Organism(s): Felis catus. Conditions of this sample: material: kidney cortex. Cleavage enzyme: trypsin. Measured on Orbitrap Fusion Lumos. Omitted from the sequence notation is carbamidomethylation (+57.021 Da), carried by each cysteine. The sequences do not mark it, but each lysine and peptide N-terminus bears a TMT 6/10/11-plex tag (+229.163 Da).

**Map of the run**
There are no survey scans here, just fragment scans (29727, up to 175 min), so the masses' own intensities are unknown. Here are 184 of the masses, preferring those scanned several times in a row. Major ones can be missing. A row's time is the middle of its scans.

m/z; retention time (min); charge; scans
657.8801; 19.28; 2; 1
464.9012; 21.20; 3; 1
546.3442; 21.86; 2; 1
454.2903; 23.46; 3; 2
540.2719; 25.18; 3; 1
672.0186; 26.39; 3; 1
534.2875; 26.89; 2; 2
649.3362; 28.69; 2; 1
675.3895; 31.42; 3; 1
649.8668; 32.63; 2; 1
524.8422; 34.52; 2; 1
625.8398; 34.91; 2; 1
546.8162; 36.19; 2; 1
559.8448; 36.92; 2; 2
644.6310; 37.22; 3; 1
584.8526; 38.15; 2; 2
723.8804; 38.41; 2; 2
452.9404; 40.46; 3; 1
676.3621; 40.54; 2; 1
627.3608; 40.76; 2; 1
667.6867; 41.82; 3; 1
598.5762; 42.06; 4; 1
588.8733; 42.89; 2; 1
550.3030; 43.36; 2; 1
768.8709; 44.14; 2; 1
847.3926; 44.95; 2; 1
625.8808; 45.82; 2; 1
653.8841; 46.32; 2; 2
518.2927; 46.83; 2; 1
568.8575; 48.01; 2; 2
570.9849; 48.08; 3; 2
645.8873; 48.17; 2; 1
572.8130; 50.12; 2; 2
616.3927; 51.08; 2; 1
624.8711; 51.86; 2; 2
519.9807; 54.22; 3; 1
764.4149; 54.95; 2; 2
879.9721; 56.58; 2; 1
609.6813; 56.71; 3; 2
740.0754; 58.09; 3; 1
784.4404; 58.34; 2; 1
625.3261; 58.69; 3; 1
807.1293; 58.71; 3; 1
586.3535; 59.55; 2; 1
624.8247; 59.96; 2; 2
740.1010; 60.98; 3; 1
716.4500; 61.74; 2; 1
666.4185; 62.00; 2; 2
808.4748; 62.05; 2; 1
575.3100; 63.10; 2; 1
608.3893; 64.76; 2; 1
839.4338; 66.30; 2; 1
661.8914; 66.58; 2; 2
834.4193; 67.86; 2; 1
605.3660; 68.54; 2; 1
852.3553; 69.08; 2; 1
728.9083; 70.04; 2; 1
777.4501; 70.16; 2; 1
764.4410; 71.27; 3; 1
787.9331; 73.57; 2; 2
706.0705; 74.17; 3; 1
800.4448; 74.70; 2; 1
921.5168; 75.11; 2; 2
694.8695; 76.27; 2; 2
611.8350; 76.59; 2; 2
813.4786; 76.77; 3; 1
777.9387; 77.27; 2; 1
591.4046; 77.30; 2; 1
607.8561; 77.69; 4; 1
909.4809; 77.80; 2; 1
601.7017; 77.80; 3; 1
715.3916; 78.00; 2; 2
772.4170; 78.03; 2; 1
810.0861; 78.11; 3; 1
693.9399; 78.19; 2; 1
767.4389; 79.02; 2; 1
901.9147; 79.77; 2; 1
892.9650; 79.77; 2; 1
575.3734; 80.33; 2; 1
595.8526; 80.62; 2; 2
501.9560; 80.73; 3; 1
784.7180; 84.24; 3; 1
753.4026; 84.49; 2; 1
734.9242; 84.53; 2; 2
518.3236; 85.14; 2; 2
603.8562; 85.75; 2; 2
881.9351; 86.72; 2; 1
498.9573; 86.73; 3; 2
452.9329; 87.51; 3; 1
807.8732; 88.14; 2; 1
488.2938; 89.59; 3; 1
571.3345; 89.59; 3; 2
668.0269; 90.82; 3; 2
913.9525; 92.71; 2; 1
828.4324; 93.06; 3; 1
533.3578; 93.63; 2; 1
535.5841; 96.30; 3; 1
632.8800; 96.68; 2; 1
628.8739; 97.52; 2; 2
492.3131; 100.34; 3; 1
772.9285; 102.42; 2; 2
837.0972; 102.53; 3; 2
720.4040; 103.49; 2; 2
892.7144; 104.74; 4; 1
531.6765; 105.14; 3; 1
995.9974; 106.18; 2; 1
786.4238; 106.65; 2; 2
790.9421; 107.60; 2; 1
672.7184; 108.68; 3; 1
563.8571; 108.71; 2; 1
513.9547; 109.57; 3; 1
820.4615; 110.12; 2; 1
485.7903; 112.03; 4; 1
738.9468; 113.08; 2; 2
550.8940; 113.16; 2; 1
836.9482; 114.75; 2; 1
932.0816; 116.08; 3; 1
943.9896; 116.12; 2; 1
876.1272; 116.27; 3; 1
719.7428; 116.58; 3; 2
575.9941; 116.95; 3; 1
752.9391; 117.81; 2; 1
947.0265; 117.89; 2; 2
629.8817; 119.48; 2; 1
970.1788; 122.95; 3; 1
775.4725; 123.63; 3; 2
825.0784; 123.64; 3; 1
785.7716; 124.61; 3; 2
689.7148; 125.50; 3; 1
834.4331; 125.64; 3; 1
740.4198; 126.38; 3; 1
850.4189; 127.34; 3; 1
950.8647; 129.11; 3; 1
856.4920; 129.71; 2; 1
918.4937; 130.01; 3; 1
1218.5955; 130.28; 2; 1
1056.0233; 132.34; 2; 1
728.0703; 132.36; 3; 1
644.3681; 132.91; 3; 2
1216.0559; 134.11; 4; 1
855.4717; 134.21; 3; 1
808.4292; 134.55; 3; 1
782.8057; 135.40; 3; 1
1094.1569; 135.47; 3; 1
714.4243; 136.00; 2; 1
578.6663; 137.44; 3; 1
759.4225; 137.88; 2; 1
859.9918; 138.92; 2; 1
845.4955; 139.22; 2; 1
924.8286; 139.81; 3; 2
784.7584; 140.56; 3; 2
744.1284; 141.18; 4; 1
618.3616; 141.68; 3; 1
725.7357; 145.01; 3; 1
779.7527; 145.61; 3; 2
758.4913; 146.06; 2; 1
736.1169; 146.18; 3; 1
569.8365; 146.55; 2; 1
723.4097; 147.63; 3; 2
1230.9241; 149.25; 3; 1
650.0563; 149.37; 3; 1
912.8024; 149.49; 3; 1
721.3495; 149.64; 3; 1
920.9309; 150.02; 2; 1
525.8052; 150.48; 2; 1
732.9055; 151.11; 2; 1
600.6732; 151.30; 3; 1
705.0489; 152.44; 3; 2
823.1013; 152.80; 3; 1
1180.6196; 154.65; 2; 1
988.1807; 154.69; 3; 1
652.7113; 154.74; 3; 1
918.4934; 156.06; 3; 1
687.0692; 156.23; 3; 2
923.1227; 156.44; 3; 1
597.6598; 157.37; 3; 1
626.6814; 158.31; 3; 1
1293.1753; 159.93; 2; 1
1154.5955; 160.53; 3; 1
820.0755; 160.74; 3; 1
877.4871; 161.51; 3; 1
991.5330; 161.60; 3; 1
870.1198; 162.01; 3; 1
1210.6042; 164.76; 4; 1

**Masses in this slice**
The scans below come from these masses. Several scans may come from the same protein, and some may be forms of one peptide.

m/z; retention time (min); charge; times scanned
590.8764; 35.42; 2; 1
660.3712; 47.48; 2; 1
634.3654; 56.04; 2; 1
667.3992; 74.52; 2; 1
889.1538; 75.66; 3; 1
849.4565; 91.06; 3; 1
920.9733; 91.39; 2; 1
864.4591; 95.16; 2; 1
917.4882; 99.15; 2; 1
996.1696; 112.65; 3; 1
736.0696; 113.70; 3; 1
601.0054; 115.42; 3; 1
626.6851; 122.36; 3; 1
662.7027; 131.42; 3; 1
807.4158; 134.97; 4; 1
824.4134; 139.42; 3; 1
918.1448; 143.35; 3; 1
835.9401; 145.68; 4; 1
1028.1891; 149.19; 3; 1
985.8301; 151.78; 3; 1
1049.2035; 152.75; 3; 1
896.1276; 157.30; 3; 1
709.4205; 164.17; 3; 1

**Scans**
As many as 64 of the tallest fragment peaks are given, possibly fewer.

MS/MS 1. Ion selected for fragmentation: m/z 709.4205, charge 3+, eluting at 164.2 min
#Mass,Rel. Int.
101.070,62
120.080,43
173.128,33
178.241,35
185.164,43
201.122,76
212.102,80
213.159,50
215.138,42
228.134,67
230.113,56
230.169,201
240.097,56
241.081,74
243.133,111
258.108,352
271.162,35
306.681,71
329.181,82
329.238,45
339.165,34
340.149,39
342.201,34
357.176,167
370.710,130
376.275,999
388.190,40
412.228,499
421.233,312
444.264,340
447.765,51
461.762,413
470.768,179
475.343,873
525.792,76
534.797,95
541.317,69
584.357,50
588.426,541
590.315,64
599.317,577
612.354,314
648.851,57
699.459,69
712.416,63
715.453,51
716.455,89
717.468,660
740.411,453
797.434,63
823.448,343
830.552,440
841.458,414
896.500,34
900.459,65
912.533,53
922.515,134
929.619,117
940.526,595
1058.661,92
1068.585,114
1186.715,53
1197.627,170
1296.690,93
Fragment ions: 376.28 is y1 +K; 475.34 is y2 +V; 588.43 is y3 +L; 717.47 is y4 +E; 830.55 is y5 +L; 929.62 is y6 +V; 1058.66 is y7 +E; 1186.72 is y8 +Q; 329.24 is b1 +V; 444.26 is b2 +D; 541.32 is b3 +P; 612.35 is b4 +A; 740.41 is b5 +Q; 841.46 is b6 +T; 940.53 is b7 +V; 1068.59 is b8 +Q; 1197.63 is b9 +E; 1296.69 is b10 +V; 699.46 is y4-18; 823.45 is b6-18; 922.52 is b7-18; 584.36 is a4; 712.42 is a5; 912.53 is a7; 173.13 is TV-28 internal; 185.16 is VL-28 internal; 201.12 is TV internal; 212.10 is QT-18 internal; 213.16 is VL internal; 215.14 is LE-28 internal; 228.13 is VQ internal; 230.11 is QT internal; 240.10 is QE-18 internal; 243.13 is LE internal; 258.11 is QE internal; 329.18 is QTV internal; 339.17 is VQE-18 internal; 342.20 is EVL internal; 357.18 is VQE internal; 101.07 is imm Q; 230.17 is intact tag
Possible peptides:
* VDPAQTVQEVLELVK [confident, 99%]

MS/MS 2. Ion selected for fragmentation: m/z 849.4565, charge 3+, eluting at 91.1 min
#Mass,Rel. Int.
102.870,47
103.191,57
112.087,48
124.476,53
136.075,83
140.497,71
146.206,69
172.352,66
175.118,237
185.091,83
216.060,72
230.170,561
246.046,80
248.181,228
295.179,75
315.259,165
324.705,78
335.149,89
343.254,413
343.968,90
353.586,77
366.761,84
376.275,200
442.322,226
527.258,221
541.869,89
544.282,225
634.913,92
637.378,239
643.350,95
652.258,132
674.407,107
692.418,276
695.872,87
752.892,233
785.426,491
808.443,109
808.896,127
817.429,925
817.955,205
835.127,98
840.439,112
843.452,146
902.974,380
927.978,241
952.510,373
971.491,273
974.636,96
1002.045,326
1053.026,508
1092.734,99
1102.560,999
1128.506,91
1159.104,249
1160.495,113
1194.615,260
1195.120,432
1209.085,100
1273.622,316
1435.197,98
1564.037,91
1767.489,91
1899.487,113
Fragment ions: 175.12 is y1 +R; 544.28 is y5; 643.35 is y6 +V; 1273.62 is y12; 927.98 is y18^2+; 971.49 is y19^2+ +S; 1053.03 is y20^2+ +Y; 1102.56 is y21^2+ +V; 343.25 is b1 +I; 442.32 is b2 +V; 692.42 is b4 +YS; 637.38 is b10^2+; 902.97 is b15^2+; 952.51 is b16^2+ +V; 1002.05 is b17^2+ +V; 527.26 is y5-17; 674.41 is b4-18; 785.43 is b13-17^2+; 315.26 is a1; 843.45 is precursor-18^3+; 185.09 is SP internal; 112.09 is imm R-17; 136.08 is imm Y; 230.17 is intact tag
Possible peptides:
* IVYSPVAGTRPSESMVVPGNTR [fairly confident, 90%]

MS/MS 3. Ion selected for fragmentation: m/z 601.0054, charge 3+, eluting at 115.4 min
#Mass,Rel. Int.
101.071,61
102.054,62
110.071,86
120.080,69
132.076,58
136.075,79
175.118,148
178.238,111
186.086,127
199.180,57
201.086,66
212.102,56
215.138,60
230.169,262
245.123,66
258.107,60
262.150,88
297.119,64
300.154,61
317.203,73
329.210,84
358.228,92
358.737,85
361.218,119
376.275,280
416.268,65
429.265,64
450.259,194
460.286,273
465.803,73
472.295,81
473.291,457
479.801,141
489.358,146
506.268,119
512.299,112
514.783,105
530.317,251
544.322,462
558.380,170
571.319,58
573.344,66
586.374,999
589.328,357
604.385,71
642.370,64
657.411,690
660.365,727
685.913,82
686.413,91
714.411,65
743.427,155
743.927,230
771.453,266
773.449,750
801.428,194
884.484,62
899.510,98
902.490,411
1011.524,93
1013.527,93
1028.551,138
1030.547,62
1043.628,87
Fragment ions: 175.12 is y1 +R; 262.15 is y2 +S; 361.22 is y3 +V; 460.29 is y4 +V; 589.33 is y5 +E; 660.37 is y6 +A; 773.45 is y7 +L; 902.49 is y8 +E; 1030.55 is y9 +Q; 317.20 is b1 +S; 416.27 is b2 +V; 473.29 is b3 +G; 586.37 is b4 +L; 657.41 is b5 +A; 771.45 is b6 +N; 899.51 is b7 +Q; 1028.55 is b8 +E; 245.12 is y2-17; 571.32 is y5-18; 884.48 is y8-18; 1013.53 is y9-17; 1011.52 is b8-17; 558.38 is a4; 186.09 is AN internal; 201.09 is AE internal; 258.11 is QE internal; 300.15 is AEV internal; 101.07 is imm Q; 102.05 is imm E; 230.17 is intact tag
Possible peptides:
* SVGLANQELAEVVSR [confident, 99%]

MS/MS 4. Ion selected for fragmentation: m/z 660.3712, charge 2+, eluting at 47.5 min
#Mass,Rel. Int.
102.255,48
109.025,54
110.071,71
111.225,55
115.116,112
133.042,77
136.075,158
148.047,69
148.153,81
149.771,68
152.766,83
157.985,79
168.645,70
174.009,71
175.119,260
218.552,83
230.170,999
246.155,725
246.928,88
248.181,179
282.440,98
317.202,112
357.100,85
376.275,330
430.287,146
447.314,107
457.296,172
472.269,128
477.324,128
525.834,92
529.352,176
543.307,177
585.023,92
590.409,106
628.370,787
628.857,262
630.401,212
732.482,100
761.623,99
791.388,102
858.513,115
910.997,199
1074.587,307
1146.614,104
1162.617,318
Fragment ions: 175.12 is y1 +R; 246.16 is y2 +A; 791.39 is y7; 317.20 is b1 +S; 430.29 is b2 +L; 529.35 is b3 +V; 630.40 is b4 +T; 858.51 is b6 +VE; 1074.59 is b8 +TD; 230.17 is intact tag
Possible peptides:
* SLVTVETDAR [confident, 99%]

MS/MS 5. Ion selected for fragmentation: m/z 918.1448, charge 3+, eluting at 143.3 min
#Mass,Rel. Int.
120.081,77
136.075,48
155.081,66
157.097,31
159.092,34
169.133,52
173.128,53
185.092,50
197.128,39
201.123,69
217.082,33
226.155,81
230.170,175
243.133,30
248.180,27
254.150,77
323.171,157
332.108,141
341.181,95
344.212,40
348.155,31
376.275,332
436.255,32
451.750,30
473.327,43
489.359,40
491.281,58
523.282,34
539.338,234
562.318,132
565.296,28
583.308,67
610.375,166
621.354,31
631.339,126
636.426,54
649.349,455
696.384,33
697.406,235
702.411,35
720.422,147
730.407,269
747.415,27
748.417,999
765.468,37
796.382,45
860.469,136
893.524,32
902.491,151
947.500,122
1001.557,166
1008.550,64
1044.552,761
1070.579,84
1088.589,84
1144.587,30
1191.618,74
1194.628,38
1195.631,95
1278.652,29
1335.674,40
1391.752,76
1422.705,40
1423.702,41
Fragment ions: 376.28 is y1 +K; 539.34 is y2 +Y; 610.38 is y3 +A; 697.41 is y4 +S; 860.47 is y5 +Y; 947.50 is y6 +S; 1044.55 is y7 +P; 1191.62 is y8 +F; 1278.65 is y9 +S; 1335.67 is y10 +G; 1422.71 is y11 +S; 344.21 is b1 +N; 491.28 is b2 +F; 562.32 is b3 +A; 649.35 is b4 +S; 748.42 is b5 +V; 902.49 is b7 +PG; 1001.56 is b8 +V; 1088.59 is b9 +S; 631.34 is b4-18; 730.41 is b5-18; 1070.58 is b9-18; 621.35 is a4; 720.42 is a5; 155.08 is PG internal; 157.10 is GV internal; 169.13 is VP-28 internal; 173.13 is SL-28 internal; 185.09 is PS internal; 197.13 is VP internal; 201.12 is SL internal; 217.08 is ES internal; 243.13 is LE internal; 254.15 is VPG internal; 341.18 is SVPG internal; 348.16 is PSY internal; 583.31 is PGVSLE internal; 120.08 is imm F; 136.08 is imm Y; 230.17 is intact tag; 1423.70 is y11 isotope
Possible peptides:
* NFASVPGVSLESGSFPSYSAYK [confident, 99%]

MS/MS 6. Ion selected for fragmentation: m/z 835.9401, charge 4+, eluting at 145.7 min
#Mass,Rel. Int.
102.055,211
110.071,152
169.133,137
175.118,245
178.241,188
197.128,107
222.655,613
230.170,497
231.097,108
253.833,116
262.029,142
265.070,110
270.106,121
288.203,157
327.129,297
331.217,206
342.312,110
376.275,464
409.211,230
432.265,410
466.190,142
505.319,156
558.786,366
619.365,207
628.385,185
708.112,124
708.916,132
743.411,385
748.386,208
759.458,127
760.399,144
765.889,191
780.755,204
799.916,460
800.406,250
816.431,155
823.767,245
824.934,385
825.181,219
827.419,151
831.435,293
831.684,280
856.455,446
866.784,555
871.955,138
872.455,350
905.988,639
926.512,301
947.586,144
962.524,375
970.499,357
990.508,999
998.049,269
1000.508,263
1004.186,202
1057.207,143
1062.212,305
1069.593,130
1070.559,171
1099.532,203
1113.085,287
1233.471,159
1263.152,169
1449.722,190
Fragment ions: 175.12 is y1 +R; 288.20 is y2 +L; 222.66 is y3^2+ +R; 409.21 is y6^2+ +EED; 558.79 is y9^2+ +GLE; 765.89 is y13^2+; 1000.51 is y17^2+; 780.76 is y20^3+ +ALR; 823.77 is y21^3+ +E; 866.78 is y22^3+ +E; 970.50 is y25^3+ +PVD; 1004.19 is y26^3+ +T; 331.22 is b1 +T; 432.27 is b2 +T; 628.39 is b4 +PV; 743.41 is b5 +D; 872.46 is b6 +E; 799.92 is b12^2+; 856.46 is b13^2+ +L; 905.99 is b14^2+ +V; 962.52 is b15^2+ +L; 998.05 is b16^2+ +A; 1113.09 is b18^2+ +TE; 1099.53 is y9-17; 831.44 is precursor-18^4+; 831.68 is precursor-17^4+; 169.13 is PV-28 internal; 197.13 is PV internal; 231.10 is TE internal; 102.06 is imm E; 230.17 is intact tag
Possible peptides:
* TTPVDEEALREQLVLATEGLEEEDRLR [confident, 99%]

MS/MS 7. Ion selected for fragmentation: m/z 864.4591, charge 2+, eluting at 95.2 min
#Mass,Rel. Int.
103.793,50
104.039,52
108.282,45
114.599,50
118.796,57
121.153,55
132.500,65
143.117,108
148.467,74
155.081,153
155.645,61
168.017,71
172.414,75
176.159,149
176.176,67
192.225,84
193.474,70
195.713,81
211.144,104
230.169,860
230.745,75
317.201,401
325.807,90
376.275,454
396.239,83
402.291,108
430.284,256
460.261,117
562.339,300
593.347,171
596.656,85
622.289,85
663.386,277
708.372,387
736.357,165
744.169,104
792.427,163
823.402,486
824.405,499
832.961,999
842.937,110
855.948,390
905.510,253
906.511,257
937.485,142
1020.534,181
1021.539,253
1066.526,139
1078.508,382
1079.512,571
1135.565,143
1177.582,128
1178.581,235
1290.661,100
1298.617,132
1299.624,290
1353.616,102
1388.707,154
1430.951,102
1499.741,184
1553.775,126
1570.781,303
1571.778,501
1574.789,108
Fragment ions: 376.28 is y1 +K; 562.34 is y3 +GE; 663.39 is y4 +T; 792.43 is y5 +E; 905.51 is y6 +I; 1020.53 is y7 +D; 1135.57 is y8 +D; 1298.62 is y9 +Y; 317.20 is b1 +S; 430.28 is b2 +L; 593.35 is b3 +Y; 708.37 is b4 +D; 823.40 is b5 +D; 402.29 is a2; 855.95 is precursor-17^2+; 230.17 is intact tag; 824.41 is b5 isotope; 906.51 is y6 isotope
Possible peptides:
* SLYDDIETGEK [confident, 99%]

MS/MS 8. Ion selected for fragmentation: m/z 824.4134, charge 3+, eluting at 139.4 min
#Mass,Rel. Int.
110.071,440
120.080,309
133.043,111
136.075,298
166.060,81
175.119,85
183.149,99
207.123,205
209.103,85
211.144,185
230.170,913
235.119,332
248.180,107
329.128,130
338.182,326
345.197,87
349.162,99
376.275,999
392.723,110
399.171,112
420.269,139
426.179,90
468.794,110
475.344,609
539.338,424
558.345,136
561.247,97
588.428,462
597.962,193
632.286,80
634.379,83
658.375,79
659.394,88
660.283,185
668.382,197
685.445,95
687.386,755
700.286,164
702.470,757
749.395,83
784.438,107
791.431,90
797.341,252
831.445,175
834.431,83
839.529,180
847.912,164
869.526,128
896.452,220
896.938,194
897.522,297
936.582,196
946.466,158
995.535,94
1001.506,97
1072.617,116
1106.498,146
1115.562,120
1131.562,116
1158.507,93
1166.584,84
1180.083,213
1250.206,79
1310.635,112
Fragment ions: 376.28 is y1 +K; 539.34 is y2 +Y; 668.38 is y3 +E; 831.45 is y4 +Y; 946.47 is y5 +D; 1106.50 is y6 +C; 558.35 is b4; 687.39 is b5 +E; 784.44 is b6 +P; 897.52 is b7 +L; 659.39 is a5; 869.53 is a7; 120.08 is imm F; 133.04 is imm C(cam); 136.08 is imm Y; 230.17 is intact tag
Possible peptides:
* GISAEPLFTGYCDYEYK [confident, 99%]

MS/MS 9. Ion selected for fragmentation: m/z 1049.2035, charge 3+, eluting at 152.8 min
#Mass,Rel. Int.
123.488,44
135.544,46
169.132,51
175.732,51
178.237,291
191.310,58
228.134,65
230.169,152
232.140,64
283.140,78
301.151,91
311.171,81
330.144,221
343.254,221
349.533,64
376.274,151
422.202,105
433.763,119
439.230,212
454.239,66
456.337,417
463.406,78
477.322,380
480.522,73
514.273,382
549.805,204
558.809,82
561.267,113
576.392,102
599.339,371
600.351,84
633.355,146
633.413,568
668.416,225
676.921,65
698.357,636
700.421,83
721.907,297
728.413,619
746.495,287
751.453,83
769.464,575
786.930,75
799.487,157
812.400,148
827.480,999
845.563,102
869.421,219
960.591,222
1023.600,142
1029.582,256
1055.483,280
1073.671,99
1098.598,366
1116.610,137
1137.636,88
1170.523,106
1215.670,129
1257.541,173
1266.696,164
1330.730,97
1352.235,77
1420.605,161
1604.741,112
Fragment ions: 232.14 is y2 +GR; 514.27 is y5 +PGQ; 698.36 is y7 +PS; 812.40 is y8 +N; 869.42 is y9 +G; 1055.48 is y11 +GE; 1257.54 is y13 +SD; 1420.61 is y14 +Y; 343.25 is b1 +L; 456.34 is b2 +I; 668.42 is b4 +PD; 769.46 is b5 +T; 1029.58 is b7 +PY; 1116.61 is b8 +S; 1215.67 is b9 +V; 751.45 is b5-18; 1098.60 is b8-18; 283.14 is PGQ internal; 301.15 is SVN internal; 561.27 is PYSVN internal; 230.17 is intact tag
Possible peptides:
* LIPDTPYSVNIVALYSDGEGNPSPGQGR [confident, 99%]

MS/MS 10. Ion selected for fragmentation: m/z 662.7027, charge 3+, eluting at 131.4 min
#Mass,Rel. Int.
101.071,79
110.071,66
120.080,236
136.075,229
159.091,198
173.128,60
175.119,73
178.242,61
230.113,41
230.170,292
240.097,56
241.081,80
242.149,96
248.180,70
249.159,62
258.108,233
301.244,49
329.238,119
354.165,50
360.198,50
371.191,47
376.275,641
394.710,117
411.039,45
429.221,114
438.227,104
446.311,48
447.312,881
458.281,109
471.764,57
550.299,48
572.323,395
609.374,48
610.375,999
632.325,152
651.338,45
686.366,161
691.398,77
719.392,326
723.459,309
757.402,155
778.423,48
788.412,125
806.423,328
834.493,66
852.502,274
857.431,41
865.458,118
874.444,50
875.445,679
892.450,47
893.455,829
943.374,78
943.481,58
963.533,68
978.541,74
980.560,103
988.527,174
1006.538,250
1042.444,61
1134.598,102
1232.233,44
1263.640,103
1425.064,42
Fragment ions: 376.28 is y1 +K; 447.31 is y2 +A; 610.38 is y3 +Y; 723.46 is y4 +L; 852.50 is y5 +E; 980.56 is y6 +Q; 329.24 is b1 +V; 458.28 is b2 +E; 572.32 is b3 +N; 719.39 is b4 +F; 806.42 is b5 +S; 893.46 is b6 +S; 1006.54 is b7 +I; 1134.60 is b8 +Q; 1263.64 is b9 +E; 834.49 is y5-18; 963.53 is y6-17; 788.41 is b5-18; 875.45 is b6-18; 988.53 is b7-18; 301.24 is a1; 691.40 is a4; 865.46 is a6; 978.54 is a7; 230.11 is QE-28 internal; 240.10 is QE-18 internal; 242.15 is IQ internal; 258.11 is QE internal; 371.19 is IQE internal; 101.07 is imm Q; 120.08 is imm F; 136.08 is imm Y; 230.17 is intact tag
Possible peptides:
* VENFSSIQELYAK [confident, 99%]

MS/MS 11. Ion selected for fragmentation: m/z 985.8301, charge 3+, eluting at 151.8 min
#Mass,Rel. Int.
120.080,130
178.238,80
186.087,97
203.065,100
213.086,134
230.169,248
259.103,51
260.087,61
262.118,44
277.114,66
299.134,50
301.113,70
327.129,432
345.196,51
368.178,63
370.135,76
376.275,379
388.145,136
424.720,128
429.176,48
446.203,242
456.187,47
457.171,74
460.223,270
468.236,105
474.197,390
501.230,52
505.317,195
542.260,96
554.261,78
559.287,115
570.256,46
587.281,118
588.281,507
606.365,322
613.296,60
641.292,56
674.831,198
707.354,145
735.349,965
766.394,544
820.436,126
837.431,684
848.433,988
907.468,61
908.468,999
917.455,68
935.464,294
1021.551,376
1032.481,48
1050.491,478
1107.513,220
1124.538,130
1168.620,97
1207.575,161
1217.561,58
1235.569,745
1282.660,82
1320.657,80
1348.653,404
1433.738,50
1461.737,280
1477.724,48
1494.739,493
Fragment ions: 376.28 is y1 +K; 505.32 is y2 +E; 606.37 is y3 +T; 766.39 is y4 +C; 837.43 is y5 +A; 908.47 is y6 +A; 1021.55 is y7 +I; 1168.62 is y8 +F; 1282.66 is y9 +N; 1494.74 is y11 +PD; 345.20 is b1 +D; 460.22 is b2 +D; 588.28 is b3 +Q; 735.35 is b4 +F; 848.43 is b5 +L; 935.46 is b6 +S; 1050.49 is b7 +D; 1107.51 is b8 +G; 1235.57 is b9 +Q; 1348.65 is b10 +L; 1461.74 is b11 +L; 1477.72 is y11-17; 917.46 is b6-18; 1032.48 is b7-18; 1217.56 is b9-18; 707.35 is a4; 820.44 is a5; 907.47 is a6; 1207.58 is a9; 1320.66 is a10; 1433.74 is a11; 186.09 is GQ internal; 203.07 is SD internal; 213.09 is PD internal; 260.09 is SDG internal; 262.12 is NF internal; 301.11 is DGQ internal; 327.13 is PDN internal; 388.15 is SDGQ internal; 474.20 is PDNF internal; 587.28 is PDNFI internal; 120.08 is imm F; 230.17 is intact tag
Possible peptides:
* DDQFLSDGQLLPDNFIAACTEK [confident, 99%]

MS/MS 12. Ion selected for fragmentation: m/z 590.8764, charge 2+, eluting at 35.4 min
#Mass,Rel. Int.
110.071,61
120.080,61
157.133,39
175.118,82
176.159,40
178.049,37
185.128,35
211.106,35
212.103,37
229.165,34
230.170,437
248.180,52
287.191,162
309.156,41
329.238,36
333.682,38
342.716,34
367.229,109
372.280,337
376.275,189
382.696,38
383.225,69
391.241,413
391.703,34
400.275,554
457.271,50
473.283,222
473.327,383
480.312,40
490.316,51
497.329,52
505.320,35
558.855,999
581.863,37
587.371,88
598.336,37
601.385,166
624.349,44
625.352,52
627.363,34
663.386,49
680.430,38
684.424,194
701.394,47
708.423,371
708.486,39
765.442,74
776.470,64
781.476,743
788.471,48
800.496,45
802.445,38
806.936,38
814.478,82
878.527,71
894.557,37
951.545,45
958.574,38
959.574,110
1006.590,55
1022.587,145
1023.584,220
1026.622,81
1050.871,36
Fragment ions: 376.28 is y1 +K; 473.33 is y2 +P; 587.37 is y3 +N; 684.42 is y4 +P; 342.72 is y4^2+; 781.48 is y5 +P; 391.24 is y5^2+; 894.56 is y6 +L; 287.19 is b1 +G; 400.28 is b2 +L; 497.33 is b3 +P; 708.42 is b5 +PN; 372.28 is a2; 680.43 is a5; 212.10 is PN internal; 309.16 is PPN internal; 230.17 is intact tag
Possible peptides:
* GLPPNPK [confident, 99%]

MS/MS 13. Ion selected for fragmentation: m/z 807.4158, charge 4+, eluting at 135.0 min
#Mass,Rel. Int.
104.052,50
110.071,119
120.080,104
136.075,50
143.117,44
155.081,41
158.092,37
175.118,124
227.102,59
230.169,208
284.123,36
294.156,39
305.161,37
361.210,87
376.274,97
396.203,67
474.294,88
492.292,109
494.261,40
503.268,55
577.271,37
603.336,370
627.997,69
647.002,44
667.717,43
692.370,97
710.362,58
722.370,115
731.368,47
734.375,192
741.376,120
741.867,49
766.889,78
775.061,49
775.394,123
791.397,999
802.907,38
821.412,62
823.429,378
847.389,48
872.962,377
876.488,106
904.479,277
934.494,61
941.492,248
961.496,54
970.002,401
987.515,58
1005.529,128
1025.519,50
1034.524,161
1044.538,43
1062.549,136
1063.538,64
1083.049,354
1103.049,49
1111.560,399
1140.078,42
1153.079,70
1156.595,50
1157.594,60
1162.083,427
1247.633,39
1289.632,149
Fragment ions: 175.12 is y1 +R; 492.29 is y4 +AVF; 692.37 is y6 +AE; 821.41 is y7 +E; 934.49 is y8 +L; 1063.54 is y9 +E; 1289.63 is y11 +PE; 766.89 is y13^2+ +SR; 823.43 is y14^2+ +L; 872.96 is y15^2+ +V; 941.49 is y16^2+ +H; 628.00 is y16^3+; 970.00 is y17^2+ +G; 647.00 is y17^3+; 1034.52 is y18^2+ +E; 1083.05 is y19^2+ +P; 722.37 is y19^3+; 1111.56 is y20^2+ +G; 741.38 is y20^3+; 1162.08 is y21^2+ +T; 775.06 is y21^3+; 361.21 is b1 +M; 474.29 is b2 +L; 603.34 is b3 +E; 734.38 is b4 +M; 791.40 is b5 +G; 904.48 is b6 +I; 1005.53 is b7 +T; 1062.55 is b8 +G; 741.87 is b12^2+; 158.09 is y1-17; 305.16 is y2-17; 961.50 is y17-17^2+; 1025.52 is y18-18^2+; 1103.05 is y20-17^2+; 1153.08 is y21-18^2+; 987.52 is b7-18; 1044.54 is b8-18; 876.49 is a6; 802.91 is precursor-18^4+; 155.08 is GP internal; 227.10 is PE internal; 284.12 is GPE internal; 294.16 is GHV internal; 104.05 is imm M; 110.07 is imm H; 120.08 is imm F; 230.17 is intact tag; 775.39 is y21^3+ isotope
Possible peptides:
* MLEMGITGPEGHVLSRPEELEAEAVFR [confident, 99%]

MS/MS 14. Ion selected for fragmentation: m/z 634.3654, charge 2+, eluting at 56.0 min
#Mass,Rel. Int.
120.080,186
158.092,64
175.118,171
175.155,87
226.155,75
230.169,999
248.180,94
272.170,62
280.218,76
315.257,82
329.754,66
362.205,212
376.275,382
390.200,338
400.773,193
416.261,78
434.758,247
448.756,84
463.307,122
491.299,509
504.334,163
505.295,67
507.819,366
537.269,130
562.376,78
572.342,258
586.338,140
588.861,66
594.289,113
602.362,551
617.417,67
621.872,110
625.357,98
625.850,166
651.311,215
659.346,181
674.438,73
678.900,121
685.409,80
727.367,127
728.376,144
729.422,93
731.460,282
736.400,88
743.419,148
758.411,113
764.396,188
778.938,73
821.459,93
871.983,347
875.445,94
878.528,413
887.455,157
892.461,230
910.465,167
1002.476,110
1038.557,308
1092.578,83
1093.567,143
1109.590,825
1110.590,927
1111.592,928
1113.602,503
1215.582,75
Fragment ions: 376.28 is y1 +K; 504.33 is y2 +Q; 617.42 is y3 +L; 674.44 is y4 +G; 731.46 is y5 +G; 878.53 is y6 +F; 390.20 is b1 +C; 537.27 is b2 +F; 594.29 is b3 +G; 651.31 is b4 +G; 764.40 is b5 +L; 892.46 is b6 +Q; 362.21 is a1; 736.40 is a5; 625.36 is precursor-18^2+; 625.85 is precursor-17^2+; 120.08 is imm F; 230.17 is intact tag
Possible peptides:
* CFGGLQK [confident, 99%]

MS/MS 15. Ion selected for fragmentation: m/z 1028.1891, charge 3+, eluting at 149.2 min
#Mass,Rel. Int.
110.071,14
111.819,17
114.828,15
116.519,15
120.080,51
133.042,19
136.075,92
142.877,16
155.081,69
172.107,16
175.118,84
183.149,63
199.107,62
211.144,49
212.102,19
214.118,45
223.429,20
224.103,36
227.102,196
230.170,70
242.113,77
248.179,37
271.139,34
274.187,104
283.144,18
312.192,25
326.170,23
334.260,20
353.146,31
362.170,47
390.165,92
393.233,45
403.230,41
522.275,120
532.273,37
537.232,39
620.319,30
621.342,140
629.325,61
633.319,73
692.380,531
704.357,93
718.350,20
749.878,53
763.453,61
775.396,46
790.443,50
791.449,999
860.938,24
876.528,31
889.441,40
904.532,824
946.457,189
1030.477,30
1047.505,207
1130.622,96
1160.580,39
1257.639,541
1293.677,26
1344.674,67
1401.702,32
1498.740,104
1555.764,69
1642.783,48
Fragment ions: 175.12 is y1 +R; 274.19 is y2 +V; 403.23 is y3 +E; 532.27 is y4 +E; 633.32 is y5 +T; 704.36 is y6 +A; 775.40 is y7 +A; 889.44 is y8 +N; 946.46 is y9 +G; 1047.51 is y10 +T; 1160.58 is y11 +L; 1257.64 is y12 +P; 629.33 is y12^2+; 1344.67 is y13 +S; 1401.70 is y14 +G; 1498.74 is y15 +P; 749.88 is y15^2+; 1555.76 is y16 +G; 393.23 is b1 +Y; 522.28 is b2 +E; 621.34 is b3 +V; 692.38 is b4 +A; 791.45 is b5 +V; 904.53 is b6 +I; 1130.62 is b8 +PE; 1030.48 is y10-17; 620.32 is y12-18^2+; 763.45 is a5; 155.08 is GP internal; 183.15 is IP-28 internal; 199.11 is PE-28 internal; 211.14 is IP internal; 212.10 is GPG internal; 224.10 is SGP-18 internal; 227.10 is PE internal; 242.11 is SGP internal; 312.19 is PLT internal; 390.17 is PEY internal; 537.23 is PEYF internal; 120.08 is imm F; 136.08 is imm Y; 230.17 is intact tag
Possible peptides:
* YEVAVIPEYFSGPGSPLTGNAATEEVR [confident, 99%]

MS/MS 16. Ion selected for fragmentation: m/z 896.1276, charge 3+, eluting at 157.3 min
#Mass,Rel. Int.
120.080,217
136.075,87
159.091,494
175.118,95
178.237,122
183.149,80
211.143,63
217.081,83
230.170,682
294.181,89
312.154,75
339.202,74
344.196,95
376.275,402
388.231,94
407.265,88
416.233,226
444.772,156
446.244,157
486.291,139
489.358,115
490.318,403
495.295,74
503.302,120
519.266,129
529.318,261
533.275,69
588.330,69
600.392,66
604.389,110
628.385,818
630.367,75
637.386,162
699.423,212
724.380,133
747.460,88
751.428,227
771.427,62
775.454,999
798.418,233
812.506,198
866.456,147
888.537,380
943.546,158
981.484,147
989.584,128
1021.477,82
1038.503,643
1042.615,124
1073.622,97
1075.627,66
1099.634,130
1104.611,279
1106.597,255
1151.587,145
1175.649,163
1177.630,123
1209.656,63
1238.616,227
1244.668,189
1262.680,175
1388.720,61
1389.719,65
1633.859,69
Fragment ions: 376.28 is y1 +K; 490.32 is y2 +N; 637.39 is y3 +F; 751.43 is y4 +N; 866.46 is y5 +D; 981.48 is y6 +D; 1038.50 is y7 +G; 1151.59 is y8 +I; 1238.62 is y9 +S; 416.23 is b2 +AD; 529.32 is b3 +I; 628.39 is b4 +V; 775.45 is b5 +F; 888.54 is b6 +L; 989.58 is b7 +T; 1104.61 is b8 +D; 1175.65 is b9 +A; 1262.68 is b10 +S; 1021.48 is y7-17; 1244.67 is b10-18; 600.39 is a4; 747.46 is a5; 217.08 is TD internal; 120.08 is imm F; 159.09 is imm W; 230.17 is intact tag
Possible peptides:
* ADIVFLTDASWSIGDDNFNK [confident, 99%]

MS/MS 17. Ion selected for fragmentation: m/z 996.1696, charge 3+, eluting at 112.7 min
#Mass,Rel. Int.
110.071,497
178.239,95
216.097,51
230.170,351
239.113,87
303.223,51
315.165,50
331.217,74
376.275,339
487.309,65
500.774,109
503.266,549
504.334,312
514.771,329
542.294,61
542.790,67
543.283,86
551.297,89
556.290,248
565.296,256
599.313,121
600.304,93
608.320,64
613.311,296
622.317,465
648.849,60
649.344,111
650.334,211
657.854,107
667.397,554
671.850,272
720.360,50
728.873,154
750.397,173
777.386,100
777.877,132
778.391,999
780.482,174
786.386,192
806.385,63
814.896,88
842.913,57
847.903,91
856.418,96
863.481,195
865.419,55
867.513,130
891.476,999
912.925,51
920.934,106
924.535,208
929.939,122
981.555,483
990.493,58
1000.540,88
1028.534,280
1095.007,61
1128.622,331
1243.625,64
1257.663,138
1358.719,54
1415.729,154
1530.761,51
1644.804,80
Fragment ions: none made
Possible peptides: no confident match

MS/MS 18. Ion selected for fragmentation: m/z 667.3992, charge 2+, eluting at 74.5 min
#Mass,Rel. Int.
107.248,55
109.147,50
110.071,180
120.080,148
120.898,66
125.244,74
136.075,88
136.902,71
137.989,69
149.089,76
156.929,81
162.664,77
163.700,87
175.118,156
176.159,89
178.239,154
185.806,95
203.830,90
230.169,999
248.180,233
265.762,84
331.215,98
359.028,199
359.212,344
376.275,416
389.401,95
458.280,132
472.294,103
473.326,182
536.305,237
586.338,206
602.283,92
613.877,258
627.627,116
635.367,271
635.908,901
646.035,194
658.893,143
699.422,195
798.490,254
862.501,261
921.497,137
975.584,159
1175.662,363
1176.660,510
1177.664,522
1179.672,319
Fragment ions: 376.28 is y1 +K; 536.31 is y2 +C; 635.37 is y3 +V; 862.50 is y5 +NI; 975.58 is y6 +L; 359.21 is b1 +E; 472.29 is b2 +L; 586.34 is b3 +N; 699.42 is b4 +I; 798.49 is b5 +V; 331.22 is a1; 230.17 is intact tag
Possible peptides:
* ELNIVCK [tentative, 50%]
* ELNLVCK [tentative, 50%]
I/L variants: identical fragment masses.

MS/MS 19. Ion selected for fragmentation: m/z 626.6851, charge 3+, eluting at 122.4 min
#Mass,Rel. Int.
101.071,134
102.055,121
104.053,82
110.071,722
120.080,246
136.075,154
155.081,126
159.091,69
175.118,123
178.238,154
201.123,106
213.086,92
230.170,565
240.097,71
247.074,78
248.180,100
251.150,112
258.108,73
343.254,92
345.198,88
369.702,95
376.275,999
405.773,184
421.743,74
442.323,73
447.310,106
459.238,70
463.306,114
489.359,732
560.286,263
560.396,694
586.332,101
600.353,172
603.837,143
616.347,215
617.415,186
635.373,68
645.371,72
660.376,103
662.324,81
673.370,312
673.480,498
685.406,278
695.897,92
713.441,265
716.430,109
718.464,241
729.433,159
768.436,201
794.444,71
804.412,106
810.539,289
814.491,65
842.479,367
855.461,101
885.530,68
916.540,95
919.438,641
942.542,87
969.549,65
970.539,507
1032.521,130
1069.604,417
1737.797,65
Fragment ions: 376.28 is y1 +K; 489.36 is y2 +L; 617.42 is y3 +Q; 718.46 is y4 +T; 345.20 is b1 +D; 459.24 is b2 +N; 560.29 is b3 +T; 673.37 is b4 +I; 804.41 is b5 +M; 919.44 is b6 +D; 1032.52 is b7 +L; 645.37 is a4; 101.07 is imm Q; 104.05 is imm M; 230.17 is intact tag
Possible peptides:
* DNTIMDLQTQLK [confident, 99%]
Probable second peptide in the scan: LEAGLEQVHLALK [z=3] - 560.40 is y3; 600.35 is b4; 673.48 is y4; 713.44 is b5; 810.54 is y5; 842.48 is b6; 970.54 is b7; 1069.60 is b8

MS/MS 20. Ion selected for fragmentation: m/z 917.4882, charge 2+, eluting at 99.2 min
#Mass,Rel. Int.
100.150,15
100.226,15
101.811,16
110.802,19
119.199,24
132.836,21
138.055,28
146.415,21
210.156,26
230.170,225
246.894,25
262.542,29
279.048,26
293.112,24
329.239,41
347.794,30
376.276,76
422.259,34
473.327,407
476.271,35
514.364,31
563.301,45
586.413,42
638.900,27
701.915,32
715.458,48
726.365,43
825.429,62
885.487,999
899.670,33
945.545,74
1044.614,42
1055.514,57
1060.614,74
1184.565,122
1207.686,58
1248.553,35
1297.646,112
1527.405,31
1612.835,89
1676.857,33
Fragment ions: 376.28 is y1 +K; 473.33 is y2 +P; 586.41 is y3 +L; 715.46 is y4 +E; 945.55 is y6 +TE; 1044.61 is y7 +V; 1207.69 is y8 +Y; 476.27 is b2-64; 563.30 is b3-64; 726.37 is b4-64; 825.43 is b5-64; 1184.57 is b8-64; 1297.65 is b9-64; 885.49 is precursor-64^2+; 230.17 is intact tag
Possible peptides:
* M(+15.99)YSYVTEELPK [confident, 99%]

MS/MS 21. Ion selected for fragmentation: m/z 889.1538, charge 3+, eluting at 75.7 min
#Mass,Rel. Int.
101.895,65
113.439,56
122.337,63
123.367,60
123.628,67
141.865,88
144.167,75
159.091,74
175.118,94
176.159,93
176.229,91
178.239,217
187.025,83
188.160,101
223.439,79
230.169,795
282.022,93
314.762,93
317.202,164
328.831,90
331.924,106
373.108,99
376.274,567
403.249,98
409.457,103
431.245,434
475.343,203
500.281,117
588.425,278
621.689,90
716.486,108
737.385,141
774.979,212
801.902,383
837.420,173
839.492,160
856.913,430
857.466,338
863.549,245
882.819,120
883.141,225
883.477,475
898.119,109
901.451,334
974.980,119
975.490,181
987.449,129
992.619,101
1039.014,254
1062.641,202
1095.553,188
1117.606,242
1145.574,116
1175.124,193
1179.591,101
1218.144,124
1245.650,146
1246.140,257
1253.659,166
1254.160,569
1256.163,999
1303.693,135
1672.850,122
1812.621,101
Fragment ions: none made
Possible peptides: unknown

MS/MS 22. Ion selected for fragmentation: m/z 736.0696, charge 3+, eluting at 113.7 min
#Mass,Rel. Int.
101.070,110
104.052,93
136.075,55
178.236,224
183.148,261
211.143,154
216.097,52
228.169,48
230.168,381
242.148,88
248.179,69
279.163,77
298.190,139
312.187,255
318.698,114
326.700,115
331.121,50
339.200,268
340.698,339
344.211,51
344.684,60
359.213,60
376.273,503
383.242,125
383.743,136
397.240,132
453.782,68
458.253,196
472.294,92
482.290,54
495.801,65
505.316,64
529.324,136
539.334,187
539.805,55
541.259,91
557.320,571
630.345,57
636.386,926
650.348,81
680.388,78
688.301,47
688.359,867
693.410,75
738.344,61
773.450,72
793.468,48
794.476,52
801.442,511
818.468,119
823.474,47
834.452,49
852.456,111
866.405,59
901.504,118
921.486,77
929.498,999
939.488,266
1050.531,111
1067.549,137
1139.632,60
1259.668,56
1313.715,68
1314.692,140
Fragment ions: 376.27 is y1 +K; 539.33 is y2 +Y; 636.39 is y3 +P; 318.70 is y3^2+; 852.46 is y5 +DT; 939.49 is y6 +S; 1067.55 is y7 +Q; 344.21 is b1 +N; 458.25 is b2 +N; 557.32 is b3 +V; 688.36 is b4 +M; 801.44 is b5 +L; 929.50 is b6 +Q; 1139.63 is b8 +PL; 834.45 is y5-18; 921.49 is y6-18; 1050.53 is y7-17; 1259.67 is y9-18; 630.35 is y9-18^2+; 529.32 is a3; 773.45 is a5; 901.50 is a6; 183.15 is PL-28 internal; 211.14 is PL internal; 216.10 is QS internal; 242.15 is LQ internal; 331.12 is QSD internal; 339.20 is LQP internal; 541.26 is PLQSD internal; 101.07 is imm Q; 104.05 is imm M; 136.08 is imm Y; 230.17 is intact tag
Possible peptides:
* NNVMLQPLQSDTPYK [confident, 99%]

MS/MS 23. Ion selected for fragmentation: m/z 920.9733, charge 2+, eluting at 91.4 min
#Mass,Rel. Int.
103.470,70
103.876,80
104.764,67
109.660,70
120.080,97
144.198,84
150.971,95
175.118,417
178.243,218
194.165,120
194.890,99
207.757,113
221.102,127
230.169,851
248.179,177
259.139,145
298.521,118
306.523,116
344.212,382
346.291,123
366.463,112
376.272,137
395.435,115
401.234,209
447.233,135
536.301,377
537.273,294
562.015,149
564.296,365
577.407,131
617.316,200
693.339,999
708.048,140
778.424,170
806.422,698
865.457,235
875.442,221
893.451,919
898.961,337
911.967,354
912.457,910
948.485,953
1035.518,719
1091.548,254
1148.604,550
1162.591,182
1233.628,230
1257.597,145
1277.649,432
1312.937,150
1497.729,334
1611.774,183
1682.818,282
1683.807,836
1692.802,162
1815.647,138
Fragment ions: 175.12 is y1 +R; 537.27 is y4 +NFT; 948.49 is y9; 1035.52 is y10 +S; 1148.60 is y11 +L; 1277.65 is y12 +E; 1497.73 is y14 +GY; 344.21 is b1 +N; 401.23 is b2 +G; 564.30 is b3 +Y; 693.34 is b4 +E; 806.42 is b5 +L; 893.45 is b6 +S; 1091.55 is b8 +PT; 1162.59 is b9 +A; 1233.63 is b10 +A; 259.14 is y2-17; 875.44 is b6-18; 536.30 is a3; 778.42 is a5; 865.46 is a6; 911.97 is precursor-18^2+; 912.46 is precursor-17^2+; 120.08 is imm F; 230.17 is intact tag
Possible peptides:
* NGYELSPTAAANFTR [confident, 99%]

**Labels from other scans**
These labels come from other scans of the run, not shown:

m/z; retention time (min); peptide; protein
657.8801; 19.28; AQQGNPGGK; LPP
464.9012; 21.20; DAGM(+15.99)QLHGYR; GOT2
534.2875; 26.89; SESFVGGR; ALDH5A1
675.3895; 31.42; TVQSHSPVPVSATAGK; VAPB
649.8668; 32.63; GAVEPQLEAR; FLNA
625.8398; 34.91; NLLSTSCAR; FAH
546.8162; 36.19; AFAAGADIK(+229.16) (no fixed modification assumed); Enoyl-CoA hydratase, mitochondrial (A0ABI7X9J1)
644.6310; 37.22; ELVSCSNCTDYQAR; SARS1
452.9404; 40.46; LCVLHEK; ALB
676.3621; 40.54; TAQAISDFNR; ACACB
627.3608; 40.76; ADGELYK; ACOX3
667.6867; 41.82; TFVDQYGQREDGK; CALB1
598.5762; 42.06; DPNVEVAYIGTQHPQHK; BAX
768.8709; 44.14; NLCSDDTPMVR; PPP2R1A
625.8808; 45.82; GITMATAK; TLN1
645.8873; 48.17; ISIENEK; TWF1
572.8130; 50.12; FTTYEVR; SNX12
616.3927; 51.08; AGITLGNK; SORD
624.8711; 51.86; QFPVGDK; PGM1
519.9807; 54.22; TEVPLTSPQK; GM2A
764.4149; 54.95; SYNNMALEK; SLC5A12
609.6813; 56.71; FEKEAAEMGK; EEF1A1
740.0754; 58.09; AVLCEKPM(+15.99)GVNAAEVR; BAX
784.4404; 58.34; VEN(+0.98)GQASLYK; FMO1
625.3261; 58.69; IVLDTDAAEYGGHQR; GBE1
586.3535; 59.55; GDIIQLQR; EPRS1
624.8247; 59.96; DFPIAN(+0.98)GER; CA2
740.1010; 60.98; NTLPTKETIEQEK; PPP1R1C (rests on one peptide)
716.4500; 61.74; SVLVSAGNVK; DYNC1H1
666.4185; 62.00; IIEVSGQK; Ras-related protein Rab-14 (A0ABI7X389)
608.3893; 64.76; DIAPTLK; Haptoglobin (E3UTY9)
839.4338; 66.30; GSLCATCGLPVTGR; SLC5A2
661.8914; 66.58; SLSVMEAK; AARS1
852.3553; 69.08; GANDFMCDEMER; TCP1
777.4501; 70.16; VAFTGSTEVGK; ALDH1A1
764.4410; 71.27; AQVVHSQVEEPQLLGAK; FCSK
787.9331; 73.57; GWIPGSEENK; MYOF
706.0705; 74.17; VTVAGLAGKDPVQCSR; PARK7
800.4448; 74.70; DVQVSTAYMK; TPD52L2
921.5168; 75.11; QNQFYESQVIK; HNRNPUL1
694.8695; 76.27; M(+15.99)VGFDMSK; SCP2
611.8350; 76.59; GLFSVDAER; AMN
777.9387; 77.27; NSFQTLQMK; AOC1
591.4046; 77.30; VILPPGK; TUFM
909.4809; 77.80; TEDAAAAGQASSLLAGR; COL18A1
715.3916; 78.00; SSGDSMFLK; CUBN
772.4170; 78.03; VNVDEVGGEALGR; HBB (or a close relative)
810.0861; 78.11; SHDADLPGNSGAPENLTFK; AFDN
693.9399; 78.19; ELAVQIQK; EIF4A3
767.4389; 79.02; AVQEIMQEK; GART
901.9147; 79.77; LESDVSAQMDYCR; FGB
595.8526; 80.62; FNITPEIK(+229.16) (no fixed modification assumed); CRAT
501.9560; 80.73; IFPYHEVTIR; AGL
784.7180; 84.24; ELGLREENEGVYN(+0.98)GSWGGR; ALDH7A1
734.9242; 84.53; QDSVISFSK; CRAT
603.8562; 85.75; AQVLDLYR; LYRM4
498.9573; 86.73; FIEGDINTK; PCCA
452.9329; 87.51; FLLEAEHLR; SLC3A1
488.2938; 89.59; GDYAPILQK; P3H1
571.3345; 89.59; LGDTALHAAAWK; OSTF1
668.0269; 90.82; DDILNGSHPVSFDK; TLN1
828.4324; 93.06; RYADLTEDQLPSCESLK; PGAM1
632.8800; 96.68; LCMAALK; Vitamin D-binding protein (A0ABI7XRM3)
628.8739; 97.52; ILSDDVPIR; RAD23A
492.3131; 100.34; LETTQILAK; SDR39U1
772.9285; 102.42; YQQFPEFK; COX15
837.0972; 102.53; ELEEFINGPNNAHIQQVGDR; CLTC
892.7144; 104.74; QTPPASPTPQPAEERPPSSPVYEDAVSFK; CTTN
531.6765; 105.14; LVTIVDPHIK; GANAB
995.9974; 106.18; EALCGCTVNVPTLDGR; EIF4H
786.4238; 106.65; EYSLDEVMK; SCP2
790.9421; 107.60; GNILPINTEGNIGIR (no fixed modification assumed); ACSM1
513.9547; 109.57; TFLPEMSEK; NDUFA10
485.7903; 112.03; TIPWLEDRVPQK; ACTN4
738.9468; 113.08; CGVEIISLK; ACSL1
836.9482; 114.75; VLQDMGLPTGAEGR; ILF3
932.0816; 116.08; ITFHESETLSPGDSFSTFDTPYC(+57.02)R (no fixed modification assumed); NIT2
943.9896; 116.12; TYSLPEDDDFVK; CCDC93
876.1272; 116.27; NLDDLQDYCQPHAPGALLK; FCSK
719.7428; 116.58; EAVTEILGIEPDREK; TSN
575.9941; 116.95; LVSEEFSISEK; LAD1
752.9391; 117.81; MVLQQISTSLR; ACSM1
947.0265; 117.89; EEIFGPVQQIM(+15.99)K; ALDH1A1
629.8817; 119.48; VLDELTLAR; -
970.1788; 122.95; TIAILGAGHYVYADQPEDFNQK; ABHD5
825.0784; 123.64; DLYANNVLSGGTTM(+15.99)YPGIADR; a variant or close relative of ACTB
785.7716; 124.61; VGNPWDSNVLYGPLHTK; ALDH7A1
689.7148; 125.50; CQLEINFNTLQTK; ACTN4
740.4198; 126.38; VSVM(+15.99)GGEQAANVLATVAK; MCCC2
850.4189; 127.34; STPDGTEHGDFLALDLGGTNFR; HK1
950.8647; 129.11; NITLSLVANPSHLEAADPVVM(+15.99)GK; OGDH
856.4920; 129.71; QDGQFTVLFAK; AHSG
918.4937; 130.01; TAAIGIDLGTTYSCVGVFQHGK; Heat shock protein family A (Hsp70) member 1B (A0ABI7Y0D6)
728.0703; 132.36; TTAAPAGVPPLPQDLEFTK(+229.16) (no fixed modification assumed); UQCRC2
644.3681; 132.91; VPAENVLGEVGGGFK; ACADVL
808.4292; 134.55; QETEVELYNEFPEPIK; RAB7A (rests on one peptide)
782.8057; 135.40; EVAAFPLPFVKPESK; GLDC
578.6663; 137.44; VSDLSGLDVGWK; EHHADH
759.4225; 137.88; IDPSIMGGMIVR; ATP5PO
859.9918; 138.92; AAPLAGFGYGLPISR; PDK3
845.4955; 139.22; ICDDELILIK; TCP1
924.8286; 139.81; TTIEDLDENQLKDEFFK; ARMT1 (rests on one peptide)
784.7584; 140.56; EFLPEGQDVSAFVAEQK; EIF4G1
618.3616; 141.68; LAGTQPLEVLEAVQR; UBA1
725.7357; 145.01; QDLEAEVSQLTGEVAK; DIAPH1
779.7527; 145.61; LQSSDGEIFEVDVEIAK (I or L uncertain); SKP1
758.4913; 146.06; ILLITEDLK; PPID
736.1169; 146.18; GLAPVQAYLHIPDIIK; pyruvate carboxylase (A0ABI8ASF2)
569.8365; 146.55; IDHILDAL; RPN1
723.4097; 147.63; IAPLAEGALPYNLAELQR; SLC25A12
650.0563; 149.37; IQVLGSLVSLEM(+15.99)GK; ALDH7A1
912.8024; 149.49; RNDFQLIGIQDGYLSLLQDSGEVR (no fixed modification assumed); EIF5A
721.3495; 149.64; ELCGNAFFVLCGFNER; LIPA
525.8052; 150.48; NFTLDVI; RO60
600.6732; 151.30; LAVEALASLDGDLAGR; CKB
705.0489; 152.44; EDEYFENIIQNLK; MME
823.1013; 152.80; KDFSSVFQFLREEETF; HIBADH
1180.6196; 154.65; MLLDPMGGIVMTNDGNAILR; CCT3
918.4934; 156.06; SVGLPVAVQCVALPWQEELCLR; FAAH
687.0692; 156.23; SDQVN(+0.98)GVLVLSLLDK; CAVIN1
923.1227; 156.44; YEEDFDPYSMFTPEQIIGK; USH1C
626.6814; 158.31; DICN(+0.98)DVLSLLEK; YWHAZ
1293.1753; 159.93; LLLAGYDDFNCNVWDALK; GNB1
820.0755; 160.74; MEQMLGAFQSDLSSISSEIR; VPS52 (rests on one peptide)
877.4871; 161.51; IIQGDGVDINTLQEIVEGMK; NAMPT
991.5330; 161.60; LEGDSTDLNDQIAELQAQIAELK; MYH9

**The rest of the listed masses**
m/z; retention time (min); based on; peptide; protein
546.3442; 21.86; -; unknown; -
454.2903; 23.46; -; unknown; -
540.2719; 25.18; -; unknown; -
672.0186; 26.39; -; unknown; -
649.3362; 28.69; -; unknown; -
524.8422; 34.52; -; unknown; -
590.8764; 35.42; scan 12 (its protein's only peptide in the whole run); GLPPNPK; NDUFV3 (rests on one peptide)
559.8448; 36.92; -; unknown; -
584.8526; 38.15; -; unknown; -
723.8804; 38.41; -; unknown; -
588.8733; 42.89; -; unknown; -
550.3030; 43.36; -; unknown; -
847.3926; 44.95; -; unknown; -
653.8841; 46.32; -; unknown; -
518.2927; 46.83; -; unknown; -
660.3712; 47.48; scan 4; SLVTVETDAR; Prealbumin-like fold domain-containing protein (A0ABI7XG29)
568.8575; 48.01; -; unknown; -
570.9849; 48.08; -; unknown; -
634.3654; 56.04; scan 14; CFGGLQK; ESD
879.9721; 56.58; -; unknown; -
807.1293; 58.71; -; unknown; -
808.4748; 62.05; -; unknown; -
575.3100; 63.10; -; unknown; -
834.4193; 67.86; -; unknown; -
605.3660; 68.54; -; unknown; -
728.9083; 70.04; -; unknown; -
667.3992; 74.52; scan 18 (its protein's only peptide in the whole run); ELNIVCK (I or L uncertain); SUOX (rests on one peptide)
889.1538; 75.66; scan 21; unknown; -
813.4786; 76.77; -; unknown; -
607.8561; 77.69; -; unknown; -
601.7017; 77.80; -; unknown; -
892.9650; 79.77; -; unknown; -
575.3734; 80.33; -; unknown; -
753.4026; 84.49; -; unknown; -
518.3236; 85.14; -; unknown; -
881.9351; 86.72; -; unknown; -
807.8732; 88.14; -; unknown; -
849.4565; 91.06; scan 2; IVYSPVAGTRPSESMVVPGNTR; COL12A1
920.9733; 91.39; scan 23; NGYELSPTAAANFTR; PSMB2
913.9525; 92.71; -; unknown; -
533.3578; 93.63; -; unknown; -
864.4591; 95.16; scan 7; SLYDDIETGEK; COL12A1
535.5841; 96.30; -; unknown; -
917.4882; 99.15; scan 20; M(+15.99)YSYVTEELPK; ESD
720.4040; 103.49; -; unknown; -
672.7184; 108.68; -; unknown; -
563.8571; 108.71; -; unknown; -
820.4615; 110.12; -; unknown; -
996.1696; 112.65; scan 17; unknown; -
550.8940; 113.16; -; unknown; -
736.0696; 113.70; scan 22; NNVMLQPLQSDTPYK; COL12A1
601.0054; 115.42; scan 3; SVGLANQELAEVVSR; ARG2
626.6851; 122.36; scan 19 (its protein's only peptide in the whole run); DNTIMDLQTQLK; ERC1 (rests on one peptide)
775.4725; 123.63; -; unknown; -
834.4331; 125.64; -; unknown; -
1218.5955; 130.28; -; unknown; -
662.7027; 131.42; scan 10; VENFSSIQELYAK; GIPC2
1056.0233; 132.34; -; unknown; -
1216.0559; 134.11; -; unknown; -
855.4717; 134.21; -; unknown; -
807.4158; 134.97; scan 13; MLEMGITGPEGHVLSRPEELEAEAVFR; DPYSL3
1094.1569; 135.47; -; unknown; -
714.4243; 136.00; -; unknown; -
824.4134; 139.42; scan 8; GISAEPLFTGYCDYEYK; HEXB
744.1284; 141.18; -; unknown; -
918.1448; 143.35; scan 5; NFASVPGVSLESGSFPSYSAYK; COL12A1
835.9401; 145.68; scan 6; TTPVDEEALREQLVLATEGLEEEDRLR; AGT
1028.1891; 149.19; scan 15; YEVAVIPEYFSGPGSPLTGNAATEEVR; COL12A1
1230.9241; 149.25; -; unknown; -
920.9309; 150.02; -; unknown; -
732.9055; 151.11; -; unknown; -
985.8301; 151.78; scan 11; DDQFLSDGQLLPDNFIAACTEK; ESD
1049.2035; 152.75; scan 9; LIPDTPYSVNIVALYSDGEGNPSPGQGR; COL12A1
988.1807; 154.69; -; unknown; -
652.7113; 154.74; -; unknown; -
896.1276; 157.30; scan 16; ADIVFLTDASWSIGDDNFNK; COL12A1
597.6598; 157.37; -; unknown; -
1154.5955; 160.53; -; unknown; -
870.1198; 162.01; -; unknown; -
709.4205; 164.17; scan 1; VDPAQTVQEVLELVK; PM20D1
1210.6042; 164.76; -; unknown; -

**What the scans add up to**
- Scans 2, 5, 7, 9, 15, 16 and 22: 7 peptides of Collagen type XII alpha 1 chain (COL12A1, A0ABI7XGY5). These scans cover residues 788-814, 941-951, 1965-1986, 1993-2020, 2077-2091, 2321-2340 and 2532-2553 of its 3062 residues.
- Scans 11, 14 and 20: 3 peptides of S-formylglutathione hydrolase (ESD, A0ABI7ZFB1). These scans cover residues 11-17, 120-130 and 225-246 of its 282 residues.